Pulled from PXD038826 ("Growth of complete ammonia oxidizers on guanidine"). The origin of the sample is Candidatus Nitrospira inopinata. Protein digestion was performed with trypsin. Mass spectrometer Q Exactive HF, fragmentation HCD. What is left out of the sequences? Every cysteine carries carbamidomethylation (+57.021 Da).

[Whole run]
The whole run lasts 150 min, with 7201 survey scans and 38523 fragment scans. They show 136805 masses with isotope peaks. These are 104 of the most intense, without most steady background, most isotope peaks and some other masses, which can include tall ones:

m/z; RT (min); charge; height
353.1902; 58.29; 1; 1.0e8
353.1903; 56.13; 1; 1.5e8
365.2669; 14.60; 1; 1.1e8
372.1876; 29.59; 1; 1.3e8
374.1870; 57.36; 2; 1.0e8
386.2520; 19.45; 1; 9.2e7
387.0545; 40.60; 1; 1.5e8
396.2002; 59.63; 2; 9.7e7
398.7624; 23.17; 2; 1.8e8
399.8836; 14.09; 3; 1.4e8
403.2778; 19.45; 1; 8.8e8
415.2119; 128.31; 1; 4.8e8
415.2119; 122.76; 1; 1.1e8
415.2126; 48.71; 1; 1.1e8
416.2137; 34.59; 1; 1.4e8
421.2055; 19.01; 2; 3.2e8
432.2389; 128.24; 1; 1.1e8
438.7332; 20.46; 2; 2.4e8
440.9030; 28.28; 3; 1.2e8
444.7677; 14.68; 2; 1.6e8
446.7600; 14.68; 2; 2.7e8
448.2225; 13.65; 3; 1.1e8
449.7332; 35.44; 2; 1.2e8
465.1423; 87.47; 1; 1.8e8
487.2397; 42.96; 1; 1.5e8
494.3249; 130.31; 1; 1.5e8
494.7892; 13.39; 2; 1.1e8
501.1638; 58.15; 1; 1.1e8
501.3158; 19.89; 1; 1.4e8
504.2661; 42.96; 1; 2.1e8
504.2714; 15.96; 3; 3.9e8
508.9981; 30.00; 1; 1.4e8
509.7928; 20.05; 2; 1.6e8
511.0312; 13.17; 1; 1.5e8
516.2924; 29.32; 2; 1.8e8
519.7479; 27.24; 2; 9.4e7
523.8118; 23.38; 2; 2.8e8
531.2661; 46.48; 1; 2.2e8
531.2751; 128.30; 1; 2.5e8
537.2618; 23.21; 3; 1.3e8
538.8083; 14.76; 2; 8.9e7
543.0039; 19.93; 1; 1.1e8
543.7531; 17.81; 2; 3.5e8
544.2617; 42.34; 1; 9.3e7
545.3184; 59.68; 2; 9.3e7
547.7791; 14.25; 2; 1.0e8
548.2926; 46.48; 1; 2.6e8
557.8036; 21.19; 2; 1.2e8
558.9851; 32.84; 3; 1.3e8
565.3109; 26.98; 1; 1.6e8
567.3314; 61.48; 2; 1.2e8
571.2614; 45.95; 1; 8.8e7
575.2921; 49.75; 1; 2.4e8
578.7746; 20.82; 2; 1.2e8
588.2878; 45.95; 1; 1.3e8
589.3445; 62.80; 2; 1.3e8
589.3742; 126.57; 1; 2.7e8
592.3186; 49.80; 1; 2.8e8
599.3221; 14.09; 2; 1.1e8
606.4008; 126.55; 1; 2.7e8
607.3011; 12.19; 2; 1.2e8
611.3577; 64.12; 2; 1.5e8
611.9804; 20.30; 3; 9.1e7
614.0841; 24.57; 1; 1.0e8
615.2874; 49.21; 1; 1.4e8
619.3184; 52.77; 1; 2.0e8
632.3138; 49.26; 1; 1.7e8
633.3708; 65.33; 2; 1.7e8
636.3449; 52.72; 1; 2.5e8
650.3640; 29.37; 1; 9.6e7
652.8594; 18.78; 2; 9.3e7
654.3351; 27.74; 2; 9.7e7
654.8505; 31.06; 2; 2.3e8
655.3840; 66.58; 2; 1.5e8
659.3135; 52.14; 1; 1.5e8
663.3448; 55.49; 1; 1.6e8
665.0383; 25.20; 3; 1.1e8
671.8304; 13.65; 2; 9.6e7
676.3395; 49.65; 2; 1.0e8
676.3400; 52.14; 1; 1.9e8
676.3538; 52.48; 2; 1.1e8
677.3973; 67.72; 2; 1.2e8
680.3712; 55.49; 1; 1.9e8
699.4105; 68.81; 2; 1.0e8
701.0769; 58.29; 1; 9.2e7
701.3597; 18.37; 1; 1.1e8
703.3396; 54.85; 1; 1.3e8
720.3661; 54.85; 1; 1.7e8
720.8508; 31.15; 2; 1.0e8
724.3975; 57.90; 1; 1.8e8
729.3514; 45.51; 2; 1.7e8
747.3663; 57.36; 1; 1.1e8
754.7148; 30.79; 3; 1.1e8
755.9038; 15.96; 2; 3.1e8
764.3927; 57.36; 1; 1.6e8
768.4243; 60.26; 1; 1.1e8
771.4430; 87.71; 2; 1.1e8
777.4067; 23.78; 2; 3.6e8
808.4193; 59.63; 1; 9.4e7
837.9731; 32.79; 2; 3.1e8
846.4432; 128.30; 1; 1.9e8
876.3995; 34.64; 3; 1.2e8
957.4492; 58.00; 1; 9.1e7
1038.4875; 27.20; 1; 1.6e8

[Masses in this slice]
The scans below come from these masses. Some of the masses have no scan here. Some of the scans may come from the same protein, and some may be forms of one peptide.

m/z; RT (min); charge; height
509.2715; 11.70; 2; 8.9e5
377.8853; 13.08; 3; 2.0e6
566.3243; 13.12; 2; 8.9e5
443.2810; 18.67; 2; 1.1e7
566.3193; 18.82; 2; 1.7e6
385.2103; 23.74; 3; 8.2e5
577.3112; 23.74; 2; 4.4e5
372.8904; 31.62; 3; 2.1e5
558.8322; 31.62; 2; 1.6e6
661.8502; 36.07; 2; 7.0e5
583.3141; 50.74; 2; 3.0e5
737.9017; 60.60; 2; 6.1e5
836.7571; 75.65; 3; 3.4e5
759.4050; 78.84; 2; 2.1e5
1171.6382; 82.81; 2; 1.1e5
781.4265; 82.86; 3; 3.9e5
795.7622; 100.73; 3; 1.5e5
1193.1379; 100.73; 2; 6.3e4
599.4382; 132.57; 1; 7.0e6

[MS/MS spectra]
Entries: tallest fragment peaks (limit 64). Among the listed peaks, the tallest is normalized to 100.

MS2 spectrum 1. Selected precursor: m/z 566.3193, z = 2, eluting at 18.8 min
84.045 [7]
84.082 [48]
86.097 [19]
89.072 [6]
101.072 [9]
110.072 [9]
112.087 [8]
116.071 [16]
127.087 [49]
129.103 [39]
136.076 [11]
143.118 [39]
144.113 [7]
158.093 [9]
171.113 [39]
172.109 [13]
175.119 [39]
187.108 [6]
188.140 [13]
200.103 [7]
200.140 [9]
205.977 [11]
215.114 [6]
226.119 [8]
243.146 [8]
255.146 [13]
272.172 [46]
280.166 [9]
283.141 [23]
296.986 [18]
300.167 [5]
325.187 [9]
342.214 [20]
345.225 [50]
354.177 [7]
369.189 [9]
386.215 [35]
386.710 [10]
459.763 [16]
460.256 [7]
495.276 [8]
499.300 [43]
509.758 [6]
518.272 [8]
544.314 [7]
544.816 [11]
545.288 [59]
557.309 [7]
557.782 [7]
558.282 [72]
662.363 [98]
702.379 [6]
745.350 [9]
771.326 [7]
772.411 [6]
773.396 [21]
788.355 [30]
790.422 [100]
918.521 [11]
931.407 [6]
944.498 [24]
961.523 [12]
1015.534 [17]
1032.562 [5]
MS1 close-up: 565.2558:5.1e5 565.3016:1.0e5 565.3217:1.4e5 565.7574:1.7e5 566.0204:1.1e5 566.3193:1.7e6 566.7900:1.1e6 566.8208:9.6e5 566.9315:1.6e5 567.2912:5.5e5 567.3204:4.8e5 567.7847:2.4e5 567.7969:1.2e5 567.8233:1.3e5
Fragment annotation: 84.045 Imm-Q-NH3, 86.097 Imm-L/I, 101.072 Imm-Q, 112.087 Imm-R-NH3, 136.076 Imm-Y, 143.118 a2+, 158.093 y1-NH3+, 171.113 b2+, 175.119 y1+, 243.146 internal AK[Carbamyl], 255.146 y2-NH3+, 272.172 y2+, 300.167 internal K[Carbamyl]Q, 325.187 b3-NH3+, 342.214 b3+, 369.189 y3-NH3+, 386.215 y3+, 499.300 y4+, 557.309 prec-H2O++, 662.363 y5+, 773.396 y6-NH3+, 790.422 y6+, 944.498 y7-NH3+, 961.523 y7+, 1015.534 y8-NH3+, 1032.562 y8+
Leading candidate: VAK[Carbamyl]QYLNPR (0.90)

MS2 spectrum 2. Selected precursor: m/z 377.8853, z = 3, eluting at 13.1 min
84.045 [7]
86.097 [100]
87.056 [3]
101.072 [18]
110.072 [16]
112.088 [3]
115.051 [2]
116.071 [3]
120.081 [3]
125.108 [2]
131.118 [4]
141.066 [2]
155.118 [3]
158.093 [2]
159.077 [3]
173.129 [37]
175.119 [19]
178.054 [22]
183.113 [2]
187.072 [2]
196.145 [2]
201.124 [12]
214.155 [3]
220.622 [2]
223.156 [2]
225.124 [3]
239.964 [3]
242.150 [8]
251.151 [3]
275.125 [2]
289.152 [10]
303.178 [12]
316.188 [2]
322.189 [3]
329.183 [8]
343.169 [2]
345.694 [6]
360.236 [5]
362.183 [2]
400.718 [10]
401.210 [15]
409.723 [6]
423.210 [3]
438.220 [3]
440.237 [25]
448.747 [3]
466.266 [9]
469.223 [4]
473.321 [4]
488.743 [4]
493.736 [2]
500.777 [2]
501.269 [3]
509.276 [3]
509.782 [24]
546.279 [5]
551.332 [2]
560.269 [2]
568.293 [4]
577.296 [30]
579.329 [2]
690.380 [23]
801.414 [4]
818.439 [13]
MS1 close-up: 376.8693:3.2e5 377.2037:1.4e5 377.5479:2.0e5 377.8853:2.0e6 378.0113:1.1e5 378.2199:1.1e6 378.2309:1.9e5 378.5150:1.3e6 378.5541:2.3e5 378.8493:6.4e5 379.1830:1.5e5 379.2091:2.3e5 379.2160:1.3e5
Fragment annotation: 84.045 Imm-Q-NH3, 86.097 Imm-L/I, 101.072 Imm-Q, 110.072 Imm-H, 112.088 Imm-R-NH3, 158.093 y1-NH3+, 173.129 a2+, 175.119 y1+, 183.113 b2-H2O+, 201.124 b2+, 214.155 internal LQ-CO, 220.622 y3++, 223.156 internal LH-CO, 242.150 internal LQ, 251.151 internal LH, 275.125 internal HH, 289.152 y4++, 303.178 y2+, 329.183 internal SLQ, 345.694 y5++, 401.210 y6-NH3++, 409.723 y6++, 423.210 y3-NH3+, 440.237 y3+, 466.266 y7++, 500.777 y8-H2O++, 501.269 y8-NH3++, 509.782 y8++, 560.269 y4-NH3+, 577.296 y4+, 690.380 y5+, 801.414 y6-NH3+, 818.439 y6+
Leading candidate: LSLQLHHQR (0.99)

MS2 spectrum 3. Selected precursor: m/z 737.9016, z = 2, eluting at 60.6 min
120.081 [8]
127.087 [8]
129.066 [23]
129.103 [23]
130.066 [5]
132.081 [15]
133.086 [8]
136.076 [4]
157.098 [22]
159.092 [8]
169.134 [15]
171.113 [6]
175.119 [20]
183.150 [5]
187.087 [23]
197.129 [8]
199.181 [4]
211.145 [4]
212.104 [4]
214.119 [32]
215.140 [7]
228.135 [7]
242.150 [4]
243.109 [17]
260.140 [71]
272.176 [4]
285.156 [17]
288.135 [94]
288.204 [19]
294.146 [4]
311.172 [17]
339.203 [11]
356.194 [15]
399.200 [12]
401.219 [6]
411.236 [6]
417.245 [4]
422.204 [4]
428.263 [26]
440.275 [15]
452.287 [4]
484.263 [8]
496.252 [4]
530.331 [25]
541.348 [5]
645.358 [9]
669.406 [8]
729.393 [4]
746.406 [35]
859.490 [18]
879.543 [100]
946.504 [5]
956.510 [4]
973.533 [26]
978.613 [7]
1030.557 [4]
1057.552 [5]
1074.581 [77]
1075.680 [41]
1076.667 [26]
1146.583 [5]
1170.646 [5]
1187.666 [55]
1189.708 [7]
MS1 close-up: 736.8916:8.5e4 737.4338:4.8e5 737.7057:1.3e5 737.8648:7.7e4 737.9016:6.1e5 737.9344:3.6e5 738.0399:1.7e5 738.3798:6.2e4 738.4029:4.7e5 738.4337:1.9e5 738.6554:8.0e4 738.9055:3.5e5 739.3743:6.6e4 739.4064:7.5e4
Fragment annotation: 159.092 Imm-W, 175.119 y1+, 197.129 internal IT-H2O, 215.140 internal IT, 228.135 internal NL, 260.140 a2+, 288.135 b2+, 288.204 y2+, 401.219 b3+, 417.245 y3+, 530.331 y4+, 645.358 y5+, 729.393 b6+, 746.406 y6+, 859.490 y7+, 956.510 y8-NH3+, 973.533 y8+, 1057.552 y9-NH3+, 1074.581 y9+, 1170.646 y10-NH3+, 1187.666 y10+
Leading candidate: TWITNLTDLELR (0.99)

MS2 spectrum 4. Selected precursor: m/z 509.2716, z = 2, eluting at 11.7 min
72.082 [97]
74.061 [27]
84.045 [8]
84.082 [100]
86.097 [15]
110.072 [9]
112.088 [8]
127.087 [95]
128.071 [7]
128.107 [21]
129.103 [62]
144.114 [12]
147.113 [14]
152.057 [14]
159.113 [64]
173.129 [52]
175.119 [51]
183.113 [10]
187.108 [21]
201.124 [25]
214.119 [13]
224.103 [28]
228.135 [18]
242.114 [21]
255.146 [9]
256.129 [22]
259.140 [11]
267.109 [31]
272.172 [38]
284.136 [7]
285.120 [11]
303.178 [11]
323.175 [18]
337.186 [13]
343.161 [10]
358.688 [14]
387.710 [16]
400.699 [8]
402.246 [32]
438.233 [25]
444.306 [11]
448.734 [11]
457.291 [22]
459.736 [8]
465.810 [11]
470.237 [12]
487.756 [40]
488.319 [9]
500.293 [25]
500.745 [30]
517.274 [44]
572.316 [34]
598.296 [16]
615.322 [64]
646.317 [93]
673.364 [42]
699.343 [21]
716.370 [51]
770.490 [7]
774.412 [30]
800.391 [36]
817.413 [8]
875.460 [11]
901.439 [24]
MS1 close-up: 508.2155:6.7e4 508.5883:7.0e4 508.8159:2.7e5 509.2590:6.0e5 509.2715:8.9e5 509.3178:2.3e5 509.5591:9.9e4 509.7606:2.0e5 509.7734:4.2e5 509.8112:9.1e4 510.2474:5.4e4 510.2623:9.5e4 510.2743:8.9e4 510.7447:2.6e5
Fragment annotation: 72.082 Imm-V, 74.061 Imm-T, 84.045 Imm-E-H2O, 84.082 Imm-K-NH3, 112.088 Imm-R-NH3, 175.119 y1+, 259.140 y4++, 303.178 y2+, 343.161 internal DVQ, 387.710 y6++, 402.246 y3+, 438.233 y7++, 517.274 y4+, 646.317 y5+, 774.412 y6+, 875.460 y7+
Leading candidate: [Carbamyl]-VTKEDVQR (0.45); else VTK[Carbamyl]EDVQR (0.45)

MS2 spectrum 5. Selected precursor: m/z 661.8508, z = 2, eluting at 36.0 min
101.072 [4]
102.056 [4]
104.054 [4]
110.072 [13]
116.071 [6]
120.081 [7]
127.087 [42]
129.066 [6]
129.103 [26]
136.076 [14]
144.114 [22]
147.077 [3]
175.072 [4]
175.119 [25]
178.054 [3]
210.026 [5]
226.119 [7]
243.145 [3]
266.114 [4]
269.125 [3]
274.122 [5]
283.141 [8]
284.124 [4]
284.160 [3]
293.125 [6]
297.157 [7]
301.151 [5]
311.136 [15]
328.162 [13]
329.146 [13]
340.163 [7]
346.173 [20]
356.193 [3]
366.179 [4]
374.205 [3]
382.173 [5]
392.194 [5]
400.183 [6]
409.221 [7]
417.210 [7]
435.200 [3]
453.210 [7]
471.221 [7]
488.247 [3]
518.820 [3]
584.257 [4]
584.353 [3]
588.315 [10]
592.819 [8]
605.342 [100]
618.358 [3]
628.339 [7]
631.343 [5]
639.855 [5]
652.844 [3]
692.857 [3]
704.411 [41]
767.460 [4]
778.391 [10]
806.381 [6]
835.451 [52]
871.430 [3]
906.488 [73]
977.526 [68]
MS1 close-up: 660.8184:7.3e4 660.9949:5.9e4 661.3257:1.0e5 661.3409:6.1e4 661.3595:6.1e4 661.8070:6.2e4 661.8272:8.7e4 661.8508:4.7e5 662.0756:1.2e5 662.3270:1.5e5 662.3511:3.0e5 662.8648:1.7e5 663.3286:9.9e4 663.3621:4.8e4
Fragment annotation: 104.054 Imm-M, 120.081 Imm-F, 147.077 a2+, 175.072 b2+, 175.119 y1+, 243.145 internal K[Carbamyl]A, 274.122 internal AAM, 284.160 internal PVS, 328.162 b3-H2O+, 329.146 b3-NH3+, 346.173 b3+, 392.194 y3-NH3+, 400.183 b4-NH3+, 409.221 y3+, 417.210 b4+, 471.221 b5-NH3+, 488.247 b5+, 588.315 y5-NH3+, 605.342 y5+, 652.844 prec-H2O++, 704.411 y6+, 835.451 y7+, 906.488 y8+, 977.526 y9+
Leading candidate: SSK[Carbamyl]AAMVPVSFR (0.90)

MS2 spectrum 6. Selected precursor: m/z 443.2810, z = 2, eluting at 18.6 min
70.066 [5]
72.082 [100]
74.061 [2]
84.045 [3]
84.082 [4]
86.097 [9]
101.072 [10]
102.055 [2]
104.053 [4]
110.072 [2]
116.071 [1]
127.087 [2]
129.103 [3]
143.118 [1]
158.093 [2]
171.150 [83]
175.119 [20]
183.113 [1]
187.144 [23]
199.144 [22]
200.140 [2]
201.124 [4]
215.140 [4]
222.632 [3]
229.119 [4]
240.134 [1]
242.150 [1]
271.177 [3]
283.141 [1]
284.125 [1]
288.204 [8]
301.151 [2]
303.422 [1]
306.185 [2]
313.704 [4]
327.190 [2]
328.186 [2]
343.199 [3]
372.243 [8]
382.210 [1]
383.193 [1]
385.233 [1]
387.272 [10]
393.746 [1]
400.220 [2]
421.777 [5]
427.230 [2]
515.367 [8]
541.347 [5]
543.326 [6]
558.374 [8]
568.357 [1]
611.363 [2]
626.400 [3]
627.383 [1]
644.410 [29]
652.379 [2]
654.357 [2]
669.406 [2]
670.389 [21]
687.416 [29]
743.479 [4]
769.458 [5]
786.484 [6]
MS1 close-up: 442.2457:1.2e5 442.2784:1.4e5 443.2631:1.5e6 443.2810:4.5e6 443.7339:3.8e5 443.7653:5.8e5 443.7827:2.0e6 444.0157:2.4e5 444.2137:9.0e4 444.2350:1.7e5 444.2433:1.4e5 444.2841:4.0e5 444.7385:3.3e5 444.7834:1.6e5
Fragment annotation: 72.082 Imm-V, 84.045 Imm-E-H2O, 86.097 Imm-L/I, 102.055 Imm-E, 158.093 y1-NH3+, 171.150 a2+, 175.119 y1+, 199.144 b2+, 201.124 internal VE-CO, 229.119 internal VE, 271.177 y4-NH3++, 328.186 b3+, 385.233 y6-NH3++, 393.746 y6++, 541.347 y4-NH3+, 558.374 y4+, 669.406 y5-H2O+, 670.389 y5-NH3+, 687.416 y5+, 769.458 y6-NH3+, 786.484 y6+
Leading candidate: VVEVLK[Carbamyl]R (0.70); else VVEVK[Carbamyl]LR (0.10)

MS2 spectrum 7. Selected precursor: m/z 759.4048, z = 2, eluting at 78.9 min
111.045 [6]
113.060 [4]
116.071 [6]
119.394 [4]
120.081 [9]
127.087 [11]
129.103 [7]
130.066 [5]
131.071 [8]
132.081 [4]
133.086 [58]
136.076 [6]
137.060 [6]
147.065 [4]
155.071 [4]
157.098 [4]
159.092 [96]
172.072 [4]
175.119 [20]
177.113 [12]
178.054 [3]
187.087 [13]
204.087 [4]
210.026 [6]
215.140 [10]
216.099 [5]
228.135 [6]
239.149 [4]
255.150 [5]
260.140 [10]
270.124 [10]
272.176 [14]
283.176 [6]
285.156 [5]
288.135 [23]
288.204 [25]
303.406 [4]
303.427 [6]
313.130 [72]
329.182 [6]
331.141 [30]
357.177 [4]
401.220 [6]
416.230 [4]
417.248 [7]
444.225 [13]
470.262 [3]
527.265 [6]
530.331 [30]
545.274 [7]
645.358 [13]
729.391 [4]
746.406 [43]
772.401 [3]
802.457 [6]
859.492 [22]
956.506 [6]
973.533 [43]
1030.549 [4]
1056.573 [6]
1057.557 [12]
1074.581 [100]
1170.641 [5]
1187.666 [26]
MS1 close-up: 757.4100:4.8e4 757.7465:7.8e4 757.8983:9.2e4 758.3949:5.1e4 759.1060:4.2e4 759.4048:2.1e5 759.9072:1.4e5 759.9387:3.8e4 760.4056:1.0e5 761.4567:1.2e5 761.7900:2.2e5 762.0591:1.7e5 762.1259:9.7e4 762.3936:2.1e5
Against scan 3, this peptide measures about 43.01 Da heavier. The peaks in common include that scan's y3+, y4+, y5+, y6+, y7+, y8+, y9+ and y10+. Moved by the same mass: scan 3's b2+ to 331.141, b3+ to 444.225, b6+ to 772.401.
Fragment annotation: 159.092 Imm-W, 175.119 y1+, 215.140 internal IT, 216.099 internal TN, 228.135 internal NL, 288.204 y2+, 313.130 b2-H2O+, 329.182 internal ITN, 331.141 b2+, 401.220 internal WIT, 416.230 a3+, 417.248 y3+, 444.225 b3+, 527.265 b4-H2O+, 530.331 y4+, 545.274 b4+, 645.358 y5+, 746.406 y6+, 772.401 b6+, 859.492 y7+, 956.506 y8-NH3+, 973.533 y8+, 1056.573 y9-H2O+, 1057.557 y9-NH3+, 1074.581 y9+, 1170.641 y10-NH3+, 1187.666 y10+
Leading candidate: [Carbamyl]-TWITNLTDLELR (0.90)

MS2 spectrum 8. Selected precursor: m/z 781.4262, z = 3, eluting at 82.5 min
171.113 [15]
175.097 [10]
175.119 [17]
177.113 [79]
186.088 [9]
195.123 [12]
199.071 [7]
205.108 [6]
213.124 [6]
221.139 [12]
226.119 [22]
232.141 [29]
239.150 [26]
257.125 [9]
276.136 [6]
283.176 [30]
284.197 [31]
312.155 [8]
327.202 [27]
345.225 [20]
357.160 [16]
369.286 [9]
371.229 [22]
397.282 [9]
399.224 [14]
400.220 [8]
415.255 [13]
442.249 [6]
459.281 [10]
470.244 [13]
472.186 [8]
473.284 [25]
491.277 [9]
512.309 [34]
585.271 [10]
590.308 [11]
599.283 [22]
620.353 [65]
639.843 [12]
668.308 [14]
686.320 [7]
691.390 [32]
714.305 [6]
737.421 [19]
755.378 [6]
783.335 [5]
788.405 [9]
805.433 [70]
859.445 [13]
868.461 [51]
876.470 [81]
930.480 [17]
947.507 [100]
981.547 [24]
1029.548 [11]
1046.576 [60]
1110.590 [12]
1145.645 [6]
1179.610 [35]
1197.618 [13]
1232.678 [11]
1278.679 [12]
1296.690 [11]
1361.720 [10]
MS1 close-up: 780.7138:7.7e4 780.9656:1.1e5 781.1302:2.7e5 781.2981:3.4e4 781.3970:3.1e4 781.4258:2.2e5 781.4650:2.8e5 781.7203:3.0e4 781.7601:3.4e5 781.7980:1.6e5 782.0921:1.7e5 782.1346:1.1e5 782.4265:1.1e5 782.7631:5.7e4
Fragment annotation: 171.113 b2+, 175.119 y1+, 186.088 internal AN, 226.119 internal PQ, 232.141 y2+, 257.125 internal AAN, 276.136 internal FQ, 284.197 b3+, 345.225 y3+, 357.160 internal PQM, 369.286 a4+, 397.282 b4+, 399.224 internal GLLD, 470.244 internal PQMI, 472.186 internal DPQM, 473.284 y4+, 512.309 b5+, 599.283 internal PQMIE, 620.353 y5+, 686.320 internal PQMIES, 691.390 y6+, 737.421 b7+, 788.405 y7-NH3+, 805.433 y7+, 859.445 y8-NH3+, 868.461 b8+, 876.470 y8+, 930.480 y9-NH3+, 947.507 y9+, 981.547 b9+, 1029.548 y10-NH3+, 1046.576 y10+, 1110.590 b10+, 1145.645 y11+, 1179.610 b11-H2O+, 1197.618 b11+, 1232.678 y12+, 1278.679 b12-H2O+, 1296.690 b12+, 1361.720 y13+
Leading candidate: LGLLDPQMIESVVAANAFQIGR (0.99)

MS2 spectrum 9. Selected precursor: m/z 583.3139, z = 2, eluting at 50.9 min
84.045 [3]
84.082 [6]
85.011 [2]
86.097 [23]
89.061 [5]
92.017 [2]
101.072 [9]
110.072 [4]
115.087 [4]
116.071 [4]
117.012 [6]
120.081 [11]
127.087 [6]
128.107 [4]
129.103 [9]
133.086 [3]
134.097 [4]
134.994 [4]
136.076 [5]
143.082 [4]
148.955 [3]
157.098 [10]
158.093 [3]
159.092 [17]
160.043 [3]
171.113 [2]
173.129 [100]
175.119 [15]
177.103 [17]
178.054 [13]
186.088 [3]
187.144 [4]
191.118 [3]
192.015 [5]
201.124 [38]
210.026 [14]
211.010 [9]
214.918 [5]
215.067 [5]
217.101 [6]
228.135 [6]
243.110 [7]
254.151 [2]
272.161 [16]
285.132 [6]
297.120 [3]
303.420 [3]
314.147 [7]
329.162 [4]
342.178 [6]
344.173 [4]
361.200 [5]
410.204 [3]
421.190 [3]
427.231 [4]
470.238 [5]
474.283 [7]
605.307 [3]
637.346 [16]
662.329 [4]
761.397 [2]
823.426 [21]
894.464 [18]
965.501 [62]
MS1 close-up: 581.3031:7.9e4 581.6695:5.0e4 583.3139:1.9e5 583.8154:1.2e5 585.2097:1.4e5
Fragment annotation: 86.097 Imm-L/I, 115.087 internal AA-CO, 136.076 Imm-Y, 143.082 internal AA, 158.093 y1-NH3+, 159.092 Imm-W, 171.113 internal VA, 173.129 a2+, 175.119 y1+, 201.124 b2+, 254.151 b3-H2O+, 272.161 b3+, 329.162 internal AAW, 344.173 y2-NH3+, 361.200 y2+, 421.190 internal AWY, 474.283 y3+, 637.346 y4+, 823.426 y5+, 894.464 y6+, 965.501 y7+
Leading candidate: TVAAWYLWR (0.99)

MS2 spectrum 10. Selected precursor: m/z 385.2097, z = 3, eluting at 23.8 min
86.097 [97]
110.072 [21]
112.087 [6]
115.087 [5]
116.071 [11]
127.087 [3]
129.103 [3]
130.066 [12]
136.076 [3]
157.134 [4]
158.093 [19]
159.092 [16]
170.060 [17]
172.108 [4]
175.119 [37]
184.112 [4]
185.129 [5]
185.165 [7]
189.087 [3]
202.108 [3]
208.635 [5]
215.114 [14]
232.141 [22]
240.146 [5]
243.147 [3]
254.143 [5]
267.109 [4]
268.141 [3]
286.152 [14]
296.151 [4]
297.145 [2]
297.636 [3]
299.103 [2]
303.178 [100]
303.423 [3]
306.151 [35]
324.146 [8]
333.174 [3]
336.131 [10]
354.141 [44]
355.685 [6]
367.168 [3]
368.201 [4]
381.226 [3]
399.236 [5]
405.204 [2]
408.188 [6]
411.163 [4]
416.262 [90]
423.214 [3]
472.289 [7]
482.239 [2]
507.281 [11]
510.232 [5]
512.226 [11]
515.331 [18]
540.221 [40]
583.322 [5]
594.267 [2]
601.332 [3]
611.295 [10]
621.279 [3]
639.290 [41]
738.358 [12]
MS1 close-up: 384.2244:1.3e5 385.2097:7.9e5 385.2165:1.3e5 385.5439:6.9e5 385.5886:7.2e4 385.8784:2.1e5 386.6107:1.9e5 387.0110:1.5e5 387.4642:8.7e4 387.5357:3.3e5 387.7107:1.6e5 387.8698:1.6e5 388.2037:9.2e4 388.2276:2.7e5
Fragment annotation: 86.097 Imm-L/I, 110.072 Imm-H, 112.087 Imm-R-NH3, 157.134 internal IA-CO, 158.093 y1-NH3+, 159.092 Imm-W, 175.119 y1+, 185.129 internal IA, 189.087 a2+, 208.635 y4++, 215.114 y2-NH3+, 232.141 y2+, 267.109 internal EH, 286.152 y3-NH3+, 296.151 internal HW-CO, 303.178 y3+, 324.146 internal HW, 336.131 b3-H2O+, 354.141 b3+, 399.236 y4-NH3+, 416.262 y4+, 423.214 internal HWV, 512.226 a4+, 515.331 y5+, 540.221 b4+, 611.295 a5+, 621.279 b5-H2O+, 639.290 b5+, 738.358 b6+
Leading candidate: SEHWVVIAGR (0.99)

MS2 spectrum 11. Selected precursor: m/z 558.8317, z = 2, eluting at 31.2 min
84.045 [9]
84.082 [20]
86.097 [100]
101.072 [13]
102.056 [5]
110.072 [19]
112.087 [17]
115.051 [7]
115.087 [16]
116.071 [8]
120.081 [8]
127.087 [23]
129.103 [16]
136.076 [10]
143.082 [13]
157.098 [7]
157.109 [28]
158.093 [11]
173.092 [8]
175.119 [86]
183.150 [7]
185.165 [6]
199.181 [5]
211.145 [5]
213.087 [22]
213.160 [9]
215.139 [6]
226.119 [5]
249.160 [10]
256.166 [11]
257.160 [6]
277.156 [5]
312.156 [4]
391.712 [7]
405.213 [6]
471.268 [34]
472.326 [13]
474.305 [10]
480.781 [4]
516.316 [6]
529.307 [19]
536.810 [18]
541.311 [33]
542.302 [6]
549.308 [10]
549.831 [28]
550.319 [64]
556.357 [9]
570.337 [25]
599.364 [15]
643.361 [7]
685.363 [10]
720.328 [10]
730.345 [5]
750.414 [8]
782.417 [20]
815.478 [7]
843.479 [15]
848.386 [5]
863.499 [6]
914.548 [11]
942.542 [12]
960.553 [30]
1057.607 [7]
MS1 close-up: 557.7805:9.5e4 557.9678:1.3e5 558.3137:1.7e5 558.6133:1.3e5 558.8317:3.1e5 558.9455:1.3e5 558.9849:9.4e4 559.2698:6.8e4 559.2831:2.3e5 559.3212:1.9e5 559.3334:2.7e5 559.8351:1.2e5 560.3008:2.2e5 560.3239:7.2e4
Fragment annotation: 84.045 Imm-E-H2O, 86.097 Imm-L/I, 102.056 Imm-E, 112.087 Imm-R-NH3, 120.081 Imm-F, 157.109 y1-H2O+, 158.093 y1-NH3+, 175.119 y1+, 183.150 internal PL-CO, 185.165 internal LV-CO, 211.145 internal PL, 213.160 internal LV, 257.160 y2-NH3+, 474.305 y4+, 480.781 y8++, 549.831 prec-H2O++, 550.319 prec-NH3++, 643.361 b5+, 750.414 y6+, 815.478 a7+, 843.479 b7+, 863.499 y7+, 914.548 a8+, 942.542 b8+, 960.553 y8+
Leading candidate: RPLFESLVR (0.99)

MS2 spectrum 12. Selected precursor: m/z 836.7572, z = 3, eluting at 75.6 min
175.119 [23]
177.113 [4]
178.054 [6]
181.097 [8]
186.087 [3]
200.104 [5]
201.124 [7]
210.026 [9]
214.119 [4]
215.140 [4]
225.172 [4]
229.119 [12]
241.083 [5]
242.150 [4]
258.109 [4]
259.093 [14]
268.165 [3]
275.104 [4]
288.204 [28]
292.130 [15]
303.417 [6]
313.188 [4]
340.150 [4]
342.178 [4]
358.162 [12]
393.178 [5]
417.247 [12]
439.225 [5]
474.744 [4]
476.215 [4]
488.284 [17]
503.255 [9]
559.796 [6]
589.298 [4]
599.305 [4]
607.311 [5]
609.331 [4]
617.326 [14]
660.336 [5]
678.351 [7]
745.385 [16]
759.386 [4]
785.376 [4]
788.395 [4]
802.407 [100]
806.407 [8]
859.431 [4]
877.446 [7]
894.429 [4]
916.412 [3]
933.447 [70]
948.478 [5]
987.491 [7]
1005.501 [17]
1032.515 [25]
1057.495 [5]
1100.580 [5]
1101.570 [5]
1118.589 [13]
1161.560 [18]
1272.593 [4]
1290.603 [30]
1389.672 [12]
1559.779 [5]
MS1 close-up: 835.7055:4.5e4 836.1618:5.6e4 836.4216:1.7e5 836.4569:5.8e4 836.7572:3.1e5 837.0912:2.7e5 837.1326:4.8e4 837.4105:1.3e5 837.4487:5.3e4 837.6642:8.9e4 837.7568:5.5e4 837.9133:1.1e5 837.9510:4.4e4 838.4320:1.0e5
Fragment annotation: 175.119 y1+, 186.087 internal GQ, 200.104 internal AQ, 201.124 internal VE-CO, 215.140 internal TL, 229.119 internal VE, 241.083 internal EE-H2O, 242.150 internal AGL, 258.109 internal QE, 259.093 internal EE, 275.104 b2-NH3+, 288.204 y2+, 292.130 b2+, 313.188 internal LAQ, 340.150 internal VEE-H2O, 342.178 internal AQAA, 358.162 internal VEE, 393.178 b3+, 417.247 y3+, 476.215 b4-H2O+, 488.284 y4+, 589.298 b5-H2O+, 607.311 b5+, 617.326 y5+, 660.336 b6-H2O+, 678.351 b6+, 745.385 y6+, 785.376 y7-NH3+, 788.395 b7-H2O+, 802.407 y7+, 806.407 b7+, 859.431 b8-H2O+, 877.446 b8+, 933.447 y8+, 948.478 b9+, 987.491 b10-H2O+, 1005.501 b10+, 1032.515 y9+, 1100.580 b11-H2O+, 1101.570 b11-NH3+, 1118.589 b11+, 1161.560 y10+, 1272.593 y11-H2O+, 1290.603 y11+, 1389.672 y12+, 1559.779 y14+
Leading candidate: YQTTLAQAAGLVEEVMGQEAEIR via the M+1 peak (0.99)

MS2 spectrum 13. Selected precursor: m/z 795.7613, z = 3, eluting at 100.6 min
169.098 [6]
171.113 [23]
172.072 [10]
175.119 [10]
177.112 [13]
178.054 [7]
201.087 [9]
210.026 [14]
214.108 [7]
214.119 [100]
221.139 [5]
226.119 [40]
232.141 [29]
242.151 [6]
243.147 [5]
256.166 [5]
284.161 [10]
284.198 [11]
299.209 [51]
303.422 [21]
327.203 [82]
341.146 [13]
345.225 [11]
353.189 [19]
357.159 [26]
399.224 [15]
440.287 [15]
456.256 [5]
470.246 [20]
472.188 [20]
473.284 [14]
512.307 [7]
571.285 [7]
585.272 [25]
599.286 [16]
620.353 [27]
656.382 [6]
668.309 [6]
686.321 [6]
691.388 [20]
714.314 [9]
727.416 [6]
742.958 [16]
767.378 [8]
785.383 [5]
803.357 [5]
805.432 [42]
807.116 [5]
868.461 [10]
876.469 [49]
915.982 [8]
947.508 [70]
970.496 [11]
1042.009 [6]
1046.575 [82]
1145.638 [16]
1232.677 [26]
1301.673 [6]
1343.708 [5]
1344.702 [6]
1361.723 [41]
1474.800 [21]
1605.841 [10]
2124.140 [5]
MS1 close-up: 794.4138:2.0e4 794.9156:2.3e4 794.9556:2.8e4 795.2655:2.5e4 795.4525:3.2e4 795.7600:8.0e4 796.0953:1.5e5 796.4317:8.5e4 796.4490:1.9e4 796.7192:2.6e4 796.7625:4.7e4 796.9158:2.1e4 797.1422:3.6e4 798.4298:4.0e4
Relative to scan 8, this peptide measures about 43.01 Da heavier. The peaks in common include scan 8's y6+, y7+, y8+, y9+, y10+, y11+, y12+ and y13+. Moved by the same mass: scan 8's b2+ to 214.119, b3+ to 327.203, b4+ to 440.287.
Fragment annotation: 171.113 internal GL, 175.119 y1+, 214.119 b2+, 226.119 internal PQ, 232.141 y2+, 242.151 internal QI, 284.198 internal GLL, 299.209 a3+, 327.203 b3+, 341.146 internal DPQ, 345.225 y3+, 357.159 internal PQM, 399.224 internal GLLD, 440.287 b4+, 456.256 y4-NH3+, 470.246 internal PQMI, 472.188 internal DPQM, 473.284 y4+, 599.286 internal PQMIE, 620.353 y5+, 686.321 internal PQMIES, 691.388 y6+, 805.432 y7+, 876.469 y8+, 915.982 y17++, 947.508 y9+, 1046.575 y10+, 1145.638 y11+, 1232.677 y12+, 1343.708 y13-H2O+, 1344.702 y13-NH3+, 1361.723 y13+, 1474.800 y14+, 1605.841 y15+
Leading candidate: [Carbamyl]-LGLLDPQMIESVVAANAFQIGR (0.85)

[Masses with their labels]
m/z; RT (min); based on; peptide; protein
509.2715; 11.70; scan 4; [Carbamyl]-VTKEDVQR (site uncertain); Putative Zn-dependent peptidase, M16 family (A0A0S4KRJ9)
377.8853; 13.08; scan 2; LSLQLHHQR; cpsB
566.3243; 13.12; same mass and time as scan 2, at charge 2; LSLQLHHQR; cpsB
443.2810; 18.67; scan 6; VVEVLK[Carbamyl]R (uncertain); cpsB, if the peptide is right
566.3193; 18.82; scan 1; VAK[Carbamyl]QYLNPR; Putative Zn-dependent peptidase, M16 family (A0A0S4KRJ9)
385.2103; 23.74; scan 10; SEHWVVIAGR; cpsB
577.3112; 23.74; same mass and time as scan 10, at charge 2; SEHWVVIAGR; cpsB
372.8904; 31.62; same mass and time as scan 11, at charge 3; RPLFESLVR; alkA
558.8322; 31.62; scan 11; RPLFESLVR; alkA
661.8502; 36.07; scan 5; SSK[Carbamyl]AAMVPVSFR; cpsB
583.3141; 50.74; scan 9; TVAAWYLWR; alkA
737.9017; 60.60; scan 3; TWITNLTDLELR; SWIM-type domain-containing protein (A0A0S4KU10)
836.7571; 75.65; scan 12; YQTTLAQAAGLVEEVMGQEAEIR via the M+1 peak; SWIM-type domain-containing protein (A0A0S4KU10)
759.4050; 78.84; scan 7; [Carbamyl]-TWITNLTDLELR; SWIM-type domain-containing protein (A0A0S4KU10)
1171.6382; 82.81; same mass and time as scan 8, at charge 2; LGLLDPQMIESVVAANAFQIGR; SWIM-type domain-containing protein (A0A0S4KU10)
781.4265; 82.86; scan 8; LGLLDPQMIESVVAANAFQIGR; SWIM-type domain-containing protein (A0A0S4KU10)
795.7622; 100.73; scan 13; [Carbamyl]-LGLLDPQMIESVVAANAFQIGR; SWIM-type domain-containing protein (A0A0S4KU10)
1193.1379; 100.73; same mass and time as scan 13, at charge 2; [Carbamyl]-LGLLDPQMIESVVAANAFQIGR; SWIM-type domain-containing protein (A0A0S4KU10)
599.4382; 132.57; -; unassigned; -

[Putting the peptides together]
- Scans 1 and 4: 2 peptides of Putative Zn-dependent peptidase, M16 family (NITINOP_1392, A0A0S4KRJ9, Candidatus Nitrospira). These scans cover residues 416-432 of its 449 residues.
- Scans 2, 5 and 10: 3 peptides of mannose-1-phosphate guanylyltransferase (cpsB, A0A0S4KVD1, Candidatus Nitrospira). These scans cover residues 277-288 and 410-428 of its 494 residues. Scan 6 may belong here too.
- Scans 3, 7, 8, 12 and 13: 3 peptides of SWIM-type domain-containing protein (NITINOP_0885, A0A0S4KU10, Candidatus Nitrospira). These scans cover residues 12-33, 178-189 and 242-264 of its 301 residues.
- Scans 9 and 11: 2 peptides of DNA-3-methyladenine glycosylase II (alkA, A0A0S4KTW9, Candidatus Nitrospira). These scans cover residues 48-56 and 204-212 of its 229 residues.